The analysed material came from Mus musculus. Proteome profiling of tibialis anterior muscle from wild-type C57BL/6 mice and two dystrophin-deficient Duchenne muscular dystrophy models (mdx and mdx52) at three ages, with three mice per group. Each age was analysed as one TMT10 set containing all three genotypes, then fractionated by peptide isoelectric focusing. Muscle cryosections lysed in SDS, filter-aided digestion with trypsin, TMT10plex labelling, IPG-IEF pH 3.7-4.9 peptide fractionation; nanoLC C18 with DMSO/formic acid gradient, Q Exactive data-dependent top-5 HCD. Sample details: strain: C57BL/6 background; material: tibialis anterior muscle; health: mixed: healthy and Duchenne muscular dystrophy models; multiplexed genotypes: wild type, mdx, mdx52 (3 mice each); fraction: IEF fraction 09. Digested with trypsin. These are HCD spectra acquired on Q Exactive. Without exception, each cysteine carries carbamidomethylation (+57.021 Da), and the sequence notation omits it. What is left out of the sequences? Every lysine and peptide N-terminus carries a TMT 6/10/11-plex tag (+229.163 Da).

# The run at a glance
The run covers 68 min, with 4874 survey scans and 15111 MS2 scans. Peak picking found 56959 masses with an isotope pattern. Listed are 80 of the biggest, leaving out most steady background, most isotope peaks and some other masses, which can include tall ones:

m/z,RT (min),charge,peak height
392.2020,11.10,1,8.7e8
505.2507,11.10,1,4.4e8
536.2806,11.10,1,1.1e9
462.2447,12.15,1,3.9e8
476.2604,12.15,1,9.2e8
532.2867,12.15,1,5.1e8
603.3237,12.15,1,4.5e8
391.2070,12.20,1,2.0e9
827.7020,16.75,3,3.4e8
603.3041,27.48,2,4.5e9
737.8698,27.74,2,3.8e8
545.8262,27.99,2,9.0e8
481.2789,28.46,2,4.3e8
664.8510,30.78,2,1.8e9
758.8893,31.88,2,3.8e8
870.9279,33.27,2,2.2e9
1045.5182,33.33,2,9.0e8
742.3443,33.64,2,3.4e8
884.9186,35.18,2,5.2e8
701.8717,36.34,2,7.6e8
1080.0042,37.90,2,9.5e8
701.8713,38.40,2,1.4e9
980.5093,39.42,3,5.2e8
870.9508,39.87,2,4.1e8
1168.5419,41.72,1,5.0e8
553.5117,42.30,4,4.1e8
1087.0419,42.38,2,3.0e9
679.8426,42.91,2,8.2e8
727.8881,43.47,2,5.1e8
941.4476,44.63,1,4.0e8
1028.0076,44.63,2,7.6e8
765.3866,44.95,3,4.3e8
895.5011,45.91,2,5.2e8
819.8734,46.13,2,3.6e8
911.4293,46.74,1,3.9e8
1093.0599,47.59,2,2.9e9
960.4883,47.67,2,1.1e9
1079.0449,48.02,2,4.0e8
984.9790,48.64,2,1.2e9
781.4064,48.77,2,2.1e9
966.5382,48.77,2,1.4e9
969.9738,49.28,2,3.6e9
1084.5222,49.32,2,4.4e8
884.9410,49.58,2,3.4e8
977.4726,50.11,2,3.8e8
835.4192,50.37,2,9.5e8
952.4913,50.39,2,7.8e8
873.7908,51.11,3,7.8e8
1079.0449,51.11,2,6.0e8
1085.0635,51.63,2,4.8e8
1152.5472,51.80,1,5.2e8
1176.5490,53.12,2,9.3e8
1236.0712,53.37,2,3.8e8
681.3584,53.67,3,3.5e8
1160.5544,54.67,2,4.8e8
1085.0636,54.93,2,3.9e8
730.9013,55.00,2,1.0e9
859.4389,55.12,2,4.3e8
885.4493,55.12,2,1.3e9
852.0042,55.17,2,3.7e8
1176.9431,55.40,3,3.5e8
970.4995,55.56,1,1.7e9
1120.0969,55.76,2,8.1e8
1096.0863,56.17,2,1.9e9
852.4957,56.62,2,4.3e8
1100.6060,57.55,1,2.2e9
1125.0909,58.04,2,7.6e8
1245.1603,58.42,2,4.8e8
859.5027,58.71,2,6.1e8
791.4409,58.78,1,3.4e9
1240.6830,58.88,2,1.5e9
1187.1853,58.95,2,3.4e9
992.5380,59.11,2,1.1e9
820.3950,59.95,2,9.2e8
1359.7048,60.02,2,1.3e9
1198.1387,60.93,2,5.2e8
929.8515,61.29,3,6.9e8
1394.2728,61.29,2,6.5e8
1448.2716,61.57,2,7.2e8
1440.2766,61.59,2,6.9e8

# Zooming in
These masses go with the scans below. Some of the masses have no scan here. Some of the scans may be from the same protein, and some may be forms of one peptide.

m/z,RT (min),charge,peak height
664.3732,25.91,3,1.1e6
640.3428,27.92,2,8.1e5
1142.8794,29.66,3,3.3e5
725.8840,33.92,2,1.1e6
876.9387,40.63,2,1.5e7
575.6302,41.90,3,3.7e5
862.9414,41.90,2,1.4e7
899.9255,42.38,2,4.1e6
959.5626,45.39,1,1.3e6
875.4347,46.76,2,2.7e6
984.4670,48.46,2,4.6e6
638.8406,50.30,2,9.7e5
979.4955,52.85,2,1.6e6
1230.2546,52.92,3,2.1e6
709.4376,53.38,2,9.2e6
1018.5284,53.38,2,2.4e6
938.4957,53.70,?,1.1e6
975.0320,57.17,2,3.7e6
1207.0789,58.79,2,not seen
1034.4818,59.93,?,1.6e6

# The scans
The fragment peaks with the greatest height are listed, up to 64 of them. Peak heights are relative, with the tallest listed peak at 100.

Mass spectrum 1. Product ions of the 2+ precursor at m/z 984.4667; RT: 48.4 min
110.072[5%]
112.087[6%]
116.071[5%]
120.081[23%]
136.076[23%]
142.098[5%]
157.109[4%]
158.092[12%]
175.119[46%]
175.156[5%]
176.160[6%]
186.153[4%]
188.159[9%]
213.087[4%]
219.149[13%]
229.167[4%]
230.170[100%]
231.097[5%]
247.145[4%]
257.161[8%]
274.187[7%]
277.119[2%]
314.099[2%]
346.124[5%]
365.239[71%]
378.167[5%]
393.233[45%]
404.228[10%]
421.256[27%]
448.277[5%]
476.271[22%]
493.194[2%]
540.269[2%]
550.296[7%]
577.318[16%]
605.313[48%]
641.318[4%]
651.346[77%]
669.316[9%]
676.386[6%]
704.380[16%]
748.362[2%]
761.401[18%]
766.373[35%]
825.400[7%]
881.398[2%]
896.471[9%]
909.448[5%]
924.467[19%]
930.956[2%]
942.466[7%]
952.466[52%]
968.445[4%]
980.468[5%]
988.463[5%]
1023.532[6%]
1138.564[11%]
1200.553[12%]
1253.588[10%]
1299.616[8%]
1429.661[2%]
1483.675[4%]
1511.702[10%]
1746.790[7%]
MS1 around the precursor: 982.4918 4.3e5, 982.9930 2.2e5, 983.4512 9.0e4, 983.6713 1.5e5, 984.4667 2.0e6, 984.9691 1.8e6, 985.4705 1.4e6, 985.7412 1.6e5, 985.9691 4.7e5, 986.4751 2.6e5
Proposed peptide: YM[Oxidation]EVGYVDDTEFVR - 99%
Explained peaks: 175.119 = y1+; 274.187 = y2+; 421.256 = y3+; 550.296 = y4+; 651.346 = y5+; 766.373 = y6+; 881.398 = y7+; 980.468 = y8+; 1200.553 = y10+; 1299.616 = y11+; 393.233 = b1+; 540.269 = b2+; 669.316 = b3+; 825.400 = b5+; 988.463 = b6+; 157.109 = y1-H2O+; 158.092 = y1-NH3+; 257.161 = y2-NH3+; 404.228 = y3-NH3+; 748.362 = y6-H2O+; 1511.702 = y13-CH4SO+; 476.271 = b2-CH4SO+; 605.313 = b3-CH4SO+; 704.380 = b4-CH4SO+; 761.401 = b5-CH4SO+; 924.467 = b6-CH4SO+; 1023.532 = b7-CH4SO+; 1138.564 = b8-CH4SO+; 1253.588 = b9-CH4SO+; 1483.675 = b11-CH4SO+; 365.239 = a1+; 641.318 = a3+; 952.466 = precursor-CH4SO++; 213.087 = internal TE-H2O; 219.149 = internal FV-CO; 231.097 = internal TE; 247.145 = internal FV; 277.119 = internal EF; 346.124 = internal DTE; 378.167 = internal YVD; 493.194 = internal YVDD; 112.087 = immonium R-NH3; 120.081 = immonium F; 136.076 = immonium Y; 230.170 = tag ion

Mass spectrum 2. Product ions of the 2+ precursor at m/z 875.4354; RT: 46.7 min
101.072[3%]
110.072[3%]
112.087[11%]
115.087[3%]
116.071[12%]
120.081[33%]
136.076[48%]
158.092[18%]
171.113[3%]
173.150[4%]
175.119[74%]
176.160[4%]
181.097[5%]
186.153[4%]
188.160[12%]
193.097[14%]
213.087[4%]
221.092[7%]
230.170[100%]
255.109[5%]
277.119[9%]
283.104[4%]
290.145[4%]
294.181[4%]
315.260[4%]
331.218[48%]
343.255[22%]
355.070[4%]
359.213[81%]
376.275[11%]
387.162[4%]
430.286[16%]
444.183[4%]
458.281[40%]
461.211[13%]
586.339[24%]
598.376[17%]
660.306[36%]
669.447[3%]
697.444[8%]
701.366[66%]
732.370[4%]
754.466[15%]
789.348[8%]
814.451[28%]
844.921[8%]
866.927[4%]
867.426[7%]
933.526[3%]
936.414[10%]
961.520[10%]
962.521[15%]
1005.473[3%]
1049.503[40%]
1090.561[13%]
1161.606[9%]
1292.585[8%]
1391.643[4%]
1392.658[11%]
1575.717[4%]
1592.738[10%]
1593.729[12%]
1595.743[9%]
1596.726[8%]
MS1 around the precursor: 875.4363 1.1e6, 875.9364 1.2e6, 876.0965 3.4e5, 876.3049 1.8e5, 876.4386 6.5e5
Proposed peptide: EVQDLFEAQGNDR - 99%
Explained peaks: 175.119 = y1+; 290.145 = y2+; 461.211 = y4+; 660.306 = y6+; 789.348 = y7+; 936.414 = y8+; 1049.503 = y9+; 1292.585 = y11+; 1391.643 = y12+; 359.213 = b1+; 458.281 = b2+; 586.339 = b3+; 701.366 = b4+; 814.451 = b5+; 961.520 = b6+; 1090.561 = b7+; 1161.606 = b8+; 158.092 = y1-NH3+; 387.162 = y3-NH3+; 444.183 = y4-NH3+; 331.218 = a1+; 430.286 = a2+; 933.526 = a6+; 866.927 = precursor-NH3++; 277.119 = internal FE; 101.072 = immonium Q; 112.087 = immonium R-NH3; 120.081 = immonium F; 230.170 = tag ion; 867.426 = precursor-NH3++ M+1

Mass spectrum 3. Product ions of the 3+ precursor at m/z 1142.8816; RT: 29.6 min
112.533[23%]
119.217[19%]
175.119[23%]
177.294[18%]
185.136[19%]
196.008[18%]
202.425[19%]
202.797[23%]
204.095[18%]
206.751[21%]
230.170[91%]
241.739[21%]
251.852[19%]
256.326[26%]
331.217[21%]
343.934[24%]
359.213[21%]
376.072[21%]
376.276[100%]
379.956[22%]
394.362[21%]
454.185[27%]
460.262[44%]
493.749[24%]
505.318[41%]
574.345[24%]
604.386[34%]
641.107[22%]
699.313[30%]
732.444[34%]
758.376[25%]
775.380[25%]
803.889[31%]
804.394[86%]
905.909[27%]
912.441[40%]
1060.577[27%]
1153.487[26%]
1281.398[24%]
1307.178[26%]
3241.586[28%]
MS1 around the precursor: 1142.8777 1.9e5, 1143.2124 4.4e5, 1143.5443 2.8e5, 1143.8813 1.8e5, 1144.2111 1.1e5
Proposed peptide: ETPW[Dioxidation]HGQGQDQGQGPSQESAAEQGAVEK - 40%
Explained peaks: 376.276 = y1+; 505.318 = y2+; 604.386 = y3+; 732.444 = y5+; 1060.577 = y8+; 359.213 = b1+; 460.262 = b2+; 775.380 = b4+; 912.441 = b5+; 699.313 = b10++; 331.217 = a1+; 230.170 = tag ion

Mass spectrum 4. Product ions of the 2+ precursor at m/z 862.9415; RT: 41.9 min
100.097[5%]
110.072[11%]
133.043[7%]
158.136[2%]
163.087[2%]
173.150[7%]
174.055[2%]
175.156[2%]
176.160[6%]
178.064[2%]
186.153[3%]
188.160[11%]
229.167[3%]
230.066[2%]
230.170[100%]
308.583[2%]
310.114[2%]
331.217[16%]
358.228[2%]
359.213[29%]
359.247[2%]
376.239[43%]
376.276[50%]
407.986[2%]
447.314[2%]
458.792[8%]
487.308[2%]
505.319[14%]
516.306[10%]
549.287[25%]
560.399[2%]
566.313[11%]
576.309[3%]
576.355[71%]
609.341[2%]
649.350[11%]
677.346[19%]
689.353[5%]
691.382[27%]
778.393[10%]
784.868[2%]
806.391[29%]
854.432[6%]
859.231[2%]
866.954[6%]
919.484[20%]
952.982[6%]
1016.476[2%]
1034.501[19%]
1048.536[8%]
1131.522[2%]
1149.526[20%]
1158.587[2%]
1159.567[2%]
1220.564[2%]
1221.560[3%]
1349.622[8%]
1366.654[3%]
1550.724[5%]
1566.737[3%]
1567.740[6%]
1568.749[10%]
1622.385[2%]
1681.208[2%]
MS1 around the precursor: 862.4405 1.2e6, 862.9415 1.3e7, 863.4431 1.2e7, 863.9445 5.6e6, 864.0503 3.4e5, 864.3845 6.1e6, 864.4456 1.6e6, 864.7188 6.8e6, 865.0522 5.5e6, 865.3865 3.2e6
Proposed peptide: EW[Trp->Kynurenin]QELDDAEK - 90%
Explained peaks: 376.276 = y1+; 505.319 = y2+; 576.355 = y3+; 691.382 = y4+; 1048.536 = y7+; 359.213 = b1+; 549.287 = b2+; 677.346 = b3+; 806.391 = b4+; 1034.501 = b6+; 1149.526 = b7+; 1220.564 = b8+; 359.247 = y1-NH3+; 487.308 = y2-H2O+; 1158.587 = y8-H2O+; 1159.567 = y8-NH3+; 1131.522 = b7-H2O+; 331.217 = a1+; 649.350 = a3+; 778.393 = a4+; 854.432 = precursor-NH3++; 230.170 = tag ion

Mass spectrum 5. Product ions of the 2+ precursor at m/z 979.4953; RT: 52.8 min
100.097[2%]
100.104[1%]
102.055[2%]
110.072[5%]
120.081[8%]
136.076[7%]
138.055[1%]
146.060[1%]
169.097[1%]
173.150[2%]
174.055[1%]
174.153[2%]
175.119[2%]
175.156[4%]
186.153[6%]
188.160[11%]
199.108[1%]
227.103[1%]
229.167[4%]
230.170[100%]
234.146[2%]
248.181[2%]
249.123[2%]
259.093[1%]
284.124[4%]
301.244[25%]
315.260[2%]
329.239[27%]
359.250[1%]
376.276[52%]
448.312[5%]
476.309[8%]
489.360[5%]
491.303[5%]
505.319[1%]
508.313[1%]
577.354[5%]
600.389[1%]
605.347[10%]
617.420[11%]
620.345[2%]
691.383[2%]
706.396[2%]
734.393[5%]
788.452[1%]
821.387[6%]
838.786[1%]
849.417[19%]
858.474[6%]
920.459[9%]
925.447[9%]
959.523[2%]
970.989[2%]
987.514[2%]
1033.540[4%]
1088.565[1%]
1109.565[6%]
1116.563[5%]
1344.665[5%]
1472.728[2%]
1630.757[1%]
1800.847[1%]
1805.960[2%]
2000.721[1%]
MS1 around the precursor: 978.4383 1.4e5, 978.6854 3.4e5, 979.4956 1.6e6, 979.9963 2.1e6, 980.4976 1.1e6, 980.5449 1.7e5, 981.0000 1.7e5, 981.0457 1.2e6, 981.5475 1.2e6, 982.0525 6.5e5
Proposed peptide: VFEEDALSW[Dioxidation]EDK - 90%
Explained peaks: 376.276 = y1+; 491.303 = y2+; 620.345 = y3+; 925.447 = y5+; 1109.565 = y7+; 329.239 = b1+; 476.309 = b2+; 605.347 = b3+; 734.393 = b4+; 849.417 = b5+; 920.459 = b6+; 1033.540 = b7+; 359.250 = y1-NH3+; 821.387 = y4-NH3+; 301.244 = a1+; 448.312 = a2+; 577.354 = a3+; 706.396 = a4+; 970.989 = precursor-NH3++; 259.093 = internal EE; 102.055 = immonium E; 120.081 = immonium F; 230.170 = tag ion

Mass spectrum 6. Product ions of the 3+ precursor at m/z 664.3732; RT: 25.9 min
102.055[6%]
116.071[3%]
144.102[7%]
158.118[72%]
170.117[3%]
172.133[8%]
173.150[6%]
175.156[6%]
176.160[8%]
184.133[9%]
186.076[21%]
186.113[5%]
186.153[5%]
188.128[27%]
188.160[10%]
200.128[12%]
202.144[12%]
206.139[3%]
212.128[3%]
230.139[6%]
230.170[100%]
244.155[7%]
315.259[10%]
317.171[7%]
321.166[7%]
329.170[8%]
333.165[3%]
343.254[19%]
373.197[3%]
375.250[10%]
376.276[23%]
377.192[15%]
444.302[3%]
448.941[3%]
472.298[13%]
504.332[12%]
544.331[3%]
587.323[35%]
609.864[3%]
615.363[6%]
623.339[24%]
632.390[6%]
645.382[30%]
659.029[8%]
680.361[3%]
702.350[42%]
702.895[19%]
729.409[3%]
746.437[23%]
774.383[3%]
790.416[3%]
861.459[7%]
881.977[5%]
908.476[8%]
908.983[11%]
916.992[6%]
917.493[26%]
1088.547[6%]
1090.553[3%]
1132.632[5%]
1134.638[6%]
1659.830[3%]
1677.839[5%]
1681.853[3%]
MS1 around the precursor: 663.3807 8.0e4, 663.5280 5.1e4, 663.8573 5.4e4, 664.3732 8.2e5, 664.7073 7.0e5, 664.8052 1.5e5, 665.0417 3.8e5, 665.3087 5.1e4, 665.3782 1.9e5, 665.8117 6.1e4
Proposed peptide: LEDDAKDNQQK - 99%
Explained peaks: 376.276 = y1+; 504.332 = y2+; 632.390 = y3+; 746.437 = y4+; 861.459 = y5+; 609.864 = y6++; 645.382 = y7++; 702.895 = y8++; 343.254 = b1+; 472.298 = b2+; 587.323 = b3+; 702.350 = b4+; 623.339 = b7++; 680.361 = b8++; 244.155 = y2-NH3++; 615.363 = y3-NH3+; 729.409 = y4-NH3+; 315.259 = a1+; 444.302 = a2+; 544.331 = internal DAK; 102.055 = immonium E; 230.170 = tag ion

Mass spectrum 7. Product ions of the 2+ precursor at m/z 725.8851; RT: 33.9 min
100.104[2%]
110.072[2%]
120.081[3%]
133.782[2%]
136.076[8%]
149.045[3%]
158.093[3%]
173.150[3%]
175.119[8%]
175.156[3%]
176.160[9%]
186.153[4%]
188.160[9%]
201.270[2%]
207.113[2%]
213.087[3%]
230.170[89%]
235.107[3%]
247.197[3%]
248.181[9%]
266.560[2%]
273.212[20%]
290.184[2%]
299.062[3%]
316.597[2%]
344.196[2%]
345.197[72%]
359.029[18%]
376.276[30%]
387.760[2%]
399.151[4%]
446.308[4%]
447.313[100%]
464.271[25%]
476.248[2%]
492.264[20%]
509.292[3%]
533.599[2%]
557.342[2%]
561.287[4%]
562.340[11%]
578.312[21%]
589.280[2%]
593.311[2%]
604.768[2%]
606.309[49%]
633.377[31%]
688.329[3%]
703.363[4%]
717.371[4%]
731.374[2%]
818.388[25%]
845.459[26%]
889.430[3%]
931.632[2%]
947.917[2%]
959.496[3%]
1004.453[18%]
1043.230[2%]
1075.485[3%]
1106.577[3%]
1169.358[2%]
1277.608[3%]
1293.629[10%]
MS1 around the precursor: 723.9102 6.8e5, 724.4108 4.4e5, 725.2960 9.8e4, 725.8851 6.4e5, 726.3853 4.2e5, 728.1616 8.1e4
Proposed peptide: DFNPDADAK - 99%
Explained peaks: 376.276 = y1+; 447.313 = y2+; 562.340 = y3+; 633.377 = y4+; 845.459 = y6+; 959.496 = y7+; 1106.577 = y8+; 345.197 = b1+; 492.264 = b2+; 606.309 = b3+; 703.363 = b4+; 818.388 = b5+; 889.430 = b6+; 1004.453 = b7+; 1075.485 = b8+; 731.374 = y5-NH3+; 589.280 = b3-NH3+; 464.271 = a2+; 578.312 = a3+; 717.371 = precursor-NH3++; 213.087 = internal PD; 399.151 = internal PDAD; 120.081 = immonium F; 230.170 = tag ion

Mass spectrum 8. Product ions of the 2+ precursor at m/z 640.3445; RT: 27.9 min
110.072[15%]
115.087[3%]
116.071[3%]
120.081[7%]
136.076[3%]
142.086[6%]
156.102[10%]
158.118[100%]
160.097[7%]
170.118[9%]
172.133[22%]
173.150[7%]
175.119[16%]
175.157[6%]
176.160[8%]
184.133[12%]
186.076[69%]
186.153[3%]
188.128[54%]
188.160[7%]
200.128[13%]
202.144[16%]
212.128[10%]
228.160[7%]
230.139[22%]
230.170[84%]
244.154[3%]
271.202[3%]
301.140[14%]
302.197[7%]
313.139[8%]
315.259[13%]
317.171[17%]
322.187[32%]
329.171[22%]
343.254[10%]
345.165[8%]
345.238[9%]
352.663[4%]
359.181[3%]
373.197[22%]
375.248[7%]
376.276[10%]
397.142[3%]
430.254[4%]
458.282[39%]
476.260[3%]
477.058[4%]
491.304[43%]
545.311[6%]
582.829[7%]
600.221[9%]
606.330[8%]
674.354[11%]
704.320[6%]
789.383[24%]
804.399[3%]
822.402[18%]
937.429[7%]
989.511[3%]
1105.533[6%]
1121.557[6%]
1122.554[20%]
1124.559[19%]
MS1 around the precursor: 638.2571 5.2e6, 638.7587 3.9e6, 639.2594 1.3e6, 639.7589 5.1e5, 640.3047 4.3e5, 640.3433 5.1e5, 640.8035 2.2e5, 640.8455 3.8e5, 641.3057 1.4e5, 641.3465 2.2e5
Proposed peptide: LDESDDK - 95%
Explained peaks: 376.276 = y1+; 491.304 = y2+; 606.330 = y3+; 822.402 = y5+; 937.429 = y6+; 343.254 = b1+; 458.282 = b2+; 674.354 = b4+; 789.383 = b5+; 804.399 = y5-H2O+; 315.259 = a1+; 230.170 = tag ion

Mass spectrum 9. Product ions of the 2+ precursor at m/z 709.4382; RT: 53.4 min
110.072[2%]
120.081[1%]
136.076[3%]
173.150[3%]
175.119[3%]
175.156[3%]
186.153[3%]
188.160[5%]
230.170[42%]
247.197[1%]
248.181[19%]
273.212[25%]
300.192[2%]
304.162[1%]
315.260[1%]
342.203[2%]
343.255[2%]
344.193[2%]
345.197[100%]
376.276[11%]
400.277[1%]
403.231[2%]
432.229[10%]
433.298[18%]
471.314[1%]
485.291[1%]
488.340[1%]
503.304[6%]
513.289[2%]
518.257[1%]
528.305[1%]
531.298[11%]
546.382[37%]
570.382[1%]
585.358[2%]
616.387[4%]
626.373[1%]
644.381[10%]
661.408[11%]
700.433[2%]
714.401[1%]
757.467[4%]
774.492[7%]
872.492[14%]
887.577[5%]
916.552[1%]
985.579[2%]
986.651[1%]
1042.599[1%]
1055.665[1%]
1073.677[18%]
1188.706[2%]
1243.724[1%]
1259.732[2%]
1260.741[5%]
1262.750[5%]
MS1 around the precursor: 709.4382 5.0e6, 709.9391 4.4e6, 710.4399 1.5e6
Proposed peptide: N[Deamidated]SVILDLGK - 99%
Explained peaks: 376.276 = y1+; 433.298 = y2+; 546.382 = y3+; 661.408 = y4+; 774.492 = y5+; 887.577 = y6+; 986.651 = y7+; 1073.677 = y8+; 345.197 = b1+; 432.229 = b2+; 531.298 = b3+; 644.381 = b4+; 757.467 = b5+; 872.492 = b6+; 985.579 = b7+; 1042.599 = b8+; 1055.665 = y8-H2O+; 513.289 = b3-H2O+; 626.373 = b4-H2O+; 503.304 = a3+; 616.387 = a4+; 700.433 = precursor-H2O++; 300.192 = internal SVI; 342.203 = internal ILD; 230.170 = tag ion

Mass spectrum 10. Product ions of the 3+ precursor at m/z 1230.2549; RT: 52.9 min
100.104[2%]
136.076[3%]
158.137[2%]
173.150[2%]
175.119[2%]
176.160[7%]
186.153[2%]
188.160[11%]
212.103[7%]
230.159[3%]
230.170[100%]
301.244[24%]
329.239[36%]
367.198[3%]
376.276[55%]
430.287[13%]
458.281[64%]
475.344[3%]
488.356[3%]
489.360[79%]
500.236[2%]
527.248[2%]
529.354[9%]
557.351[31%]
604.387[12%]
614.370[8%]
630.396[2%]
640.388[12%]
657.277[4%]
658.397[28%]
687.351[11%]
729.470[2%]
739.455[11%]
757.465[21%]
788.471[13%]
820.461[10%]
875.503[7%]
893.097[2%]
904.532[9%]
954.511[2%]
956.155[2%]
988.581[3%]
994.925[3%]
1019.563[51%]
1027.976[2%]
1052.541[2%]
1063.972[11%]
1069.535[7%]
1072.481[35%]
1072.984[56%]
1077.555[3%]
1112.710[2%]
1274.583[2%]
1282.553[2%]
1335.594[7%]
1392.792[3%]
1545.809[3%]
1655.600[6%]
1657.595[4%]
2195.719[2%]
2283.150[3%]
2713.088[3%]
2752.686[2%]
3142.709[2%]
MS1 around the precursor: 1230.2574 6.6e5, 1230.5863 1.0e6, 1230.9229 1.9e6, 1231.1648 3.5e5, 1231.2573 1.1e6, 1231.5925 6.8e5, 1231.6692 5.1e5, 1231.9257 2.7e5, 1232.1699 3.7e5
Proposed peptide: VEVTVFDPNSLDPNRCESCYGAESEDIK - 90%
Explained peaks: 376.276 = y1+; 489.360 = y2+; 604.387 = y3+; 820.461 = y5+; 1077.555 = y8+; 1072.481 = y16++; 1335.594 = y21++; 329.239 = b1+; 458.281 = b2+; 557.351 = b3+; 658.397 = b4+; 757.465 = b5+; 904.532 = b6+; 1019.563 = b7+; 1545.809 = b12+; 1063.972 = y16-NH3++; 640.388 = b4-H2O+; 739.455 = b5-H2O+; 301.244 = a1+; 430.287 = a2+; 529.354 = a3+; 729.470 = a5+; 212.103 = internal PN; 527.248 = internal PNSLD; 657.277 = internal PNRCE; 136.076 = immonium Y; 230.170 = tag ion; 1072.984 = y16++ M+1

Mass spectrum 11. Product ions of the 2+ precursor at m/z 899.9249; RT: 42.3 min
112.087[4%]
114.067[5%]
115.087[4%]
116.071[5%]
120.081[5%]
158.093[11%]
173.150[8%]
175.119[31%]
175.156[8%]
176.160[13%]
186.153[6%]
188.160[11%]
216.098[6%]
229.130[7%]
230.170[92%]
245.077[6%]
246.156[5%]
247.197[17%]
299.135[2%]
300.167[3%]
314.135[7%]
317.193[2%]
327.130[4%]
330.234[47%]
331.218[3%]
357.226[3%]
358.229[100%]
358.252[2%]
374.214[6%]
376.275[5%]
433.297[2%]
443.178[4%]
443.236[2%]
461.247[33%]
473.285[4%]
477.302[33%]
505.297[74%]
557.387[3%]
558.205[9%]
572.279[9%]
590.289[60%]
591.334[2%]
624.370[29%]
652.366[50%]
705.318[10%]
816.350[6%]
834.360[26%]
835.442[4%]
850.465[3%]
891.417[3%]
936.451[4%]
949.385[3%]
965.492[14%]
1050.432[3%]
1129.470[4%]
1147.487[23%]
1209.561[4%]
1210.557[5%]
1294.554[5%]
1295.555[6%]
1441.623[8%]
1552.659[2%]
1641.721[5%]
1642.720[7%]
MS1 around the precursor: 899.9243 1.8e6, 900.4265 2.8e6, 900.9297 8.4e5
Proposed peptide: QFFPTDEDESGAAR - 99%
Explained peaks: 175.119 = y1+; 246.156 = y2+; 317.193 = y3+; 374.214 = y4+; 461.247 = y5+; 590.289 = y6+; 705.318 = y7+; 834.360 = y8+; 949.385 = y9+; 1050.432 = y10+; 1147.487 = y11+; 1294.554 = y12+; 1441.623 = y13+; 358.229 = b1+; 505.297 = b2+; 652.366 = b3+; 850.465 = b5+; 965.492 = b6+; 1209.561 = b8+; 158.093 = y1-NH3+; 229.130 = y2-NH3+; 300.167 = y3-NH3+; 443.236 = y5-H2O+; 572.279 = y6-H2O+; 816.350 = y8-H2O+; 1129.470 = y11-H2O+; 330.234 = a1+; 477.302 = a2+; 624.370 = a3+; 891.417 = precursor-NH3++; 216.098 = internal SGA; 245.077 = internal DE; 314.135 = internal PTD; 443.178 = internal PTDE; 558.205 = internal PTDED; 112.087 = immonium R-NH3; 120.081 = immonium F; 230.170 = tag ion; 1210.557 = b8+ M+1; 1295.555 = y12+ M+1

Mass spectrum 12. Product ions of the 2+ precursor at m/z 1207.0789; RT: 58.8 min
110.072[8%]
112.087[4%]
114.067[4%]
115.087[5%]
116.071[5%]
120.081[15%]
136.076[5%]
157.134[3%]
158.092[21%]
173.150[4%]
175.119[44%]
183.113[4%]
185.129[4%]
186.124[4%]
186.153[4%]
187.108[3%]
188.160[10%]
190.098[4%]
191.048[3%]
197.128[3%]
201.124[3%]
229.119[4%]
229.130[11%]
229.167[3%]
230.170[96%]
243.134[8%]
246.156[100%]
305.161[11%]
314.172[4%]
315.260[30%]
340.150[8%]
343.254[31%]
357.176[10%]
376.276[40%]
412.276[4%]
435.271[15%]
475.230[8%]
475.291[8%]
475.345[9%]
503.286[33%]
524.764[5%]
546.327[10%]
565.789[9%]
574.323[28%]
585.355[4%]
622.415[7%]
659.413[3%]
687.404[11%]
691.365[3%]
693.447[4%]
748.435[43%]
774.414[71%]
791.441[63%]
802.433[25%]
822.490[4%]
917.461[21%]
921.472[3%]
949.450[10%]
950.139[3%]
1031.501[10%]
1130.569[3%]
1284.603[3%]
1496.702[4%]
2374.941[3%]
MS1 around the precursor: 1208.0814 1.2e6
Proposed peptide: ICALDDNVCMAFAGLTADAR - 99%
Explained peaks: 175.119 = y1+; 246.156 = y2+; 774.414 = y8+; 921.472 = y9+; 1496.702 = y14+; 343.254 = b1+; 503.286 = b2+; 574.323 = b3+; 687.404 = b4+; 802.433 = b5+; 917.461 = b6+; 1031.501 = b7+; 1130.569 = b8+; 158.092 = y1-NH3+; 229.130 = y2-NH3+; 315.260 = a1+; 475.291 = a2+; 546.327 = a3+; 659.413 = a4+; 157.134 = internal AL-CO; 185.129 = internal AL; 201.124 = internal LD-CO; 229.119 = internal LD; 112.087 = immonium R-NH3; 120.081 = immonium F; 230.170 = tag ion

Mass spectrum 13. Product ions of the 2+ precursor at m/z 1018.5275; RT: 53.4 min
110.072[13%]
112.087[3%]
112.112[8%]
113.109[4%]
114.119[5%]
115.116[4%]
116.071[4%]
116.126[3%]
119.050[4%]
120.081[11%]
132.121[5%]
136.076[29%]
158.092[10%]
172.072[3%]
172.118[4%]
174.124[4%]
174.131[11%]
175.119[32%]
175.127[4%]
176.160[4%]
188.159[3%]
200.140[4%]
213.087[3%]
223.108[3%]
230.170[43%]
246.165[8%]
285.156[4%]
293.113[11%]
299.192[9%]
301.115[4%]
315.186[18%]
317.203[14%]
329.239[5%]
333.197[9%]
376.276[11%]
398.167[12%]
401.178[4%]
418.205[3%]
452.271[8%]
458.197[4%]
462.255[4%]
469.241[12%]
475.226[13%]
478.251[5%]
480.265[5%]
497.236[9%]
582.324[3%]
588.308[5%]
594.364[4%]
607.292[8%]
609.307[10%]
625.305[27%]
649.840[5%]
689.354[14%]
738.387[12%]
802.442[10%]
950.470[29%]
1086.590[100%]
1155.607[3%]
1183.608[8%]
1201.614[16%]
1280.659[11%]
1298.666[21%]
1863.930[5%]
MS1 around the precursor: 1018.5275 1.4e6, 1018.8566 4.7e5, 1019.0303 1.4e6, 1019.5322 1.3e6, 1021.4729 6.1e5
Proposed peptide: no peptide assigned

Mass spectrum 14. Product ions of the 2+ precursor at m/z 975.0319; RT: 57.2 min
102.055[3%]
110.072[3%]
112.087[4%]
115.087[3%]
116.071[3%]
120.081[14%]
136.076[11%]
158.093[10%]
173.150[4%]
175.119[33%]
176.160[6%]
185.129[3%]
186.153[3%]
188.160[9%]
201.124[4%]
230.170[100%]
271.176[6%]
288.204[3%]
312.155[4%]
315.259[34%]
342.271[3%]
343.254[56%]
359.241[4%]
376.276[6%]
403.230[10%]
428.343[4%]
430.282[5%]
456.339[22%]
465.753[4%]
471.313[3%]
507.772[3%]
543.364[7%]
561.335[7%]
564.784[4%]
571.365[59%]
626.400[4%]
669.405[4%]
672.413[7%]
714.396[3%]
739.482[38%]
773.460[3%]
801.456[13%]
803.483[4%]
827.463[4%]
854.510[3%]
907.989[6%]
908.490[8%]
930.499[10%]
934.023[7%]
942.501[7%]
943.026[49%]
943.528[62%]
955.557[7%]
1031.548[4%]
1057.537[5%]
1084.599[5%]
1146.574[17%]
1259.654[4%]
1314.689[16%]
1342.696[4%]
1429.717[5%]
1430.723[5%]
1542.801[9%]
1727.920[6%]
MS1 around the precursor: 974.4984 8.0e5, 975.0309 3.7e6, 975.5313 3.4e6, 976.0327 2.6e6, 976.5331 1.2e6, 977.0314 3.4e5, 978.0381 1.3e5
Proposed peptide: LLDTEETDLM[Oxidation]LAALR - 99%
Explained peaks: 175.119 = y1+; 288.204 = y2+; 359.241 = y3+; 430.282 = y4+; 543.364 = y5+; 803.483 = y7+; 343.254 = b1+; 456.339 = b2+; 571.365 = b3+; 672.413 = b4+; 801.456 = b5+; 930.499 = b6+; 1031.548 = b7+; 1146.574 = b8+; 1259.654 = b9+; 158.093 = y1-NH3+; 271.176 = y2-NH3+; 626.400 = y6-CH4SO+; 739.482 = y7-CH4SO+; 854.510 = y8-CH4SO+; 955.557 = y9-CH4SO+; 1084.599 = y10-CH4SO+; 1314.689 = y12-CH4SO+; 1429.717 = y13-CH4SO+; 1542.801 = y14-CH4SO+; 1342.696 = b10-CH4SO+; 315.259 = a1+; 428.343 = a2+; 773.460 = a5+; 943.026 = precursor-CH4SO++; 102.055 = immonium E; 112.087 = immonium R-NH3; 230.170 = tag ion; 943.528 = precursor-CH4SO++ M+1; 1430.723 = y13-CH4SO+ M+1

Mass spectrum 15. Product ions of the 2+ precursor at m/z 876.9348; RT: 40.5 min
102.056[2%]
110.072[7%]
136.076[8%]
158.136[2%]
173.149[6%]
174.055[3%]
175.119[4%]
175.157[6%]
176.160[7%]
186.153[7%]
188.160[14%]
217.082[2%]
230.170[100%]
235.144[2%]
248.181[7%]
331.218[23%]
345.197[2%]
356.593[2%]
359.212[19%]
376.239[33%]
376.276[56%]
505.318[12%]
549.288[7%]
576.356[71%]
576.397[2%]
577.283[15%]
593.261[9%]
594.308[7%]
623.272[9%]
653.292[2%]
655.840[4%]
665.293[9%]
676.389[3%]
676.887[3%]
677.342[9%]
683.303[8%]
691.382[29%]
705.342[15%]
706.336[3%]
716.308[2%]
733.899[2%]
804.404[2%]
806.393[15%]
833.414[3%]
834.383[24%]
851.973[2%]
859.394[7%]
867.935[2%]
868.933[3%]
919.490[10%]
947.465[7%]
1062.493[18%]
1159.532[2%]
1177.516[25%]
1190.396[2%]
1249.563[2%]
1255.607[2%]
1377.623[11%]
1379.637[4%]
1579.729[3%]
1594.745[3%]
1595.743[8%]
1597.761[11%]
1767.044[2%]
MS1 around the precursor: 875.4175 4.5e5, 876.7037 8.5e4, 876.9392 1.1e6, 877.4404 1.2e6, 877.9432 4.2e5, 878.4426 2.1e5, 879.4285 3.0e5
Against scan 4, the neutral mass is about 27.99 Da heavier. Recurring here: that scan's b1+, y1+, y2+, y3+ and y4+. Moved by the same mass: scan 4's b2+ to 577.283, b3+ to 705.342, b4+ to 834.383, b6+ to 1062.493, b7+ to 1177.516.
Proposed peptide: EW[Dioxidation]QELDDAEK - 90%
Explained peaks: 376.276 = y1+; 505.318 = y2+; 576.356 = y3+; 691.382 = y4+; 919.490 = y6+; 359.212 = b1+; 577.283 = b2+; 705.342 = b3+; 834.383 = b4+; 947.465 = b5+; 1062.493 = b6+; 1177.516 = b7+; 331.218 = a1+; 549.288 = a2+; 677.342 = a3+; 806.393 = a4+; 867.935 = precursor-H2O++; 102.056 = immonium E; 230.170 = tag ion

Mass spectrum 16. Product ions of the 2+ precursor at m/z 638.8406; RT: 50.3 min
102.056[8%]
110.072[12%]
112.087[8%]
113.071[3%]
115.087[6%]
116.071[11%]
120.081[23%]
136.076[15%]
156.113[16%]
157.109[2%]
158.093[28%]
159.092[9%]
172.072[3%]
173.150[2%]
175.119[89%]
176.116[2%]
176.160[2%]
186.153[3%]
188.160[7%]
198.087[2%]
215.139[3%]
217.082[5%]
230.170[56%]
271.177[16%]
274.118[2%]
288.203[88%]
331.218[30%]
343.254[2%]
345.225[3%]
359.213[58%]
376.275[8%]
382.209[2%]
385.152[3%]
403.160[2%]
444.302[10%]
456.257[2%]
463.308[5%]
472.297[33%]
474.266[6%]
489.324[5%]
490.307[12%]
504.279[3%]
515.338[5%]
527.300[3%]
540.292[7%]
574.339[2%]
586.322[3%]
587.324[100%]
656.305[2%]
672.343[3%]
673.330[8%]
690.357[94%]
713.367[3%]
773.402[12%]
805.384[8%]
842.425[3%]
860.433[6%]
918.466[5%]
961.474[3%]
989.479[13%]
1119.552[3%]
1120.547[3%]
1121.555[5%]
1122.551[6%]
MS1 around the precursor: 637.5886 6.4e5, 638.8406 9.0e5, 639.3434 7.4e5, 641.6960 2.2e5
Proposed peptide: ELN[Deamidated]WSELR - 99%
Explained peaks: 175.119 = y1+; 288.203 = y2+; 504.279 = y4+; 690.357 = y5+; 805.384 = y6+; 918.466 = y7+; 359.213 = b1+; 472.297 = b2+; 587.324 = b3+; 773.402 = b4+; 860.433 = b5+; 989.479 = b6+; 157.109 = y1-H2O+; 158.093 = y1-NH3+; 271.177 = y2-NH3+; 672.343 = y5-H2O+; 673.330 = y5-NH3+; 842.425 = b5-H2O+; 331.218 = a1+; 444.302 = a2+; 217.082 = internal SE; 274.118 = internal WS; 385.152 = internal WSE-H2O; 403.160 = internal WSE; 102.056 = immonium E; 112.087 = immonium R-NH3; 159.092 = immonium W; 230.170 = tag ion

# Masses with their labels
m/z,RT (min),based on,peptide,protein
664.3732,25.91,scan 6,LEDDAKDNQQK,Dync1h1
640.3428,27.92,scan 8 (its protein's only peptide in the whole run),LDESDDK,Ppfia2 (rests on one peptide)
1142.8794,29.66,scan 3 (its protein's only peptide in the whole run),ETPW[Dioxidation]HGQGQDQGQGPSQESAAEQGAVEK (only a guess),"Sypl2, if the peptide is right (rests on one peptide)"
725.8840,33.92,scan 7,DFNPDADAK,Anxa6
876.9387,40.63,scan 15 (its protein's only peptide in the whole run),EW[Dioxidation]QELDDAEK,Psmd2 (rests on one peptide)
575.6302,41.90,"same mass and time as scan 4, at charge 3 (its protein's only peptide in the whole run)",EW[Trp->Kynurenin]QELDDAEK,Psmd2 (rests on one peptide)
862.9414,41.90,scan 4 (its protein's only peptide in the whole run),EW[Trp->Kynurenin]QELDDAEK,Psmd2 (rests on one peptide)
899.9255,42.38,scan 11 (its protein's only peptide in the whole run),QFFPTDEDESGAAR,P4ha2 (rests on one peptide)
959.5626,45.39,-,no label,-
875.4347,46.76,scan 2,EVQDLFEAQGNDR,Unc45a
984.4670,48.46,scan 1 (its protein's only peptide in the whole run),YM[Oxidation]EVGYVDDTEFVR,H2-K1 (rests on one peptide)
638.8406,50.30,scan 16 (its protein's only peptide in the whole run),ELN[Deamidated]WSELR,Gpd2 (rests on one peptide)
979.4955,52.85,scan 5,VFEEDALSW[Dioxidation]EDK,Dync1h1
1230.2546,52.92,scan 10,VEVTVFDPNSLDPNRCESCYGAESEDIK,Ergic3
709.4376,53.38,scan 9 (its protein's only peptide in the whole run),N[Deamidated]SVILDLGK,Mypn (rests on one peptide)
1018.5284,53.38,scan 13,no label,-
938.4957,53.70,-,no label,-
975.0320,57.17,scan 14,LLDTEETDLM[Oxidation]LAALR,Unc45a
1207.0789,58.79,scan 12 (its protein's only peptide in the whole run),ICALDDNVCMAFAGLTADAR,Psma7 (rests on one peptide)
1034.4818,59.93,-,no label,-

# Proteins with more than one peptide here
- Scans 2 and 14: 2 peptides of Protein unc-45 homolog A (Unc45a, Q99KD5). These scans cover residues 203-217 and 807-819 of its 944 residues.
- Scans 5 and 6: 2 peptides of Cytoplasmic dynein 1 heavy chain 1 (Dync1h1, Q9JHU4). These scans cover residues 1513-1524 and 3417-3427 of its 4644 residues.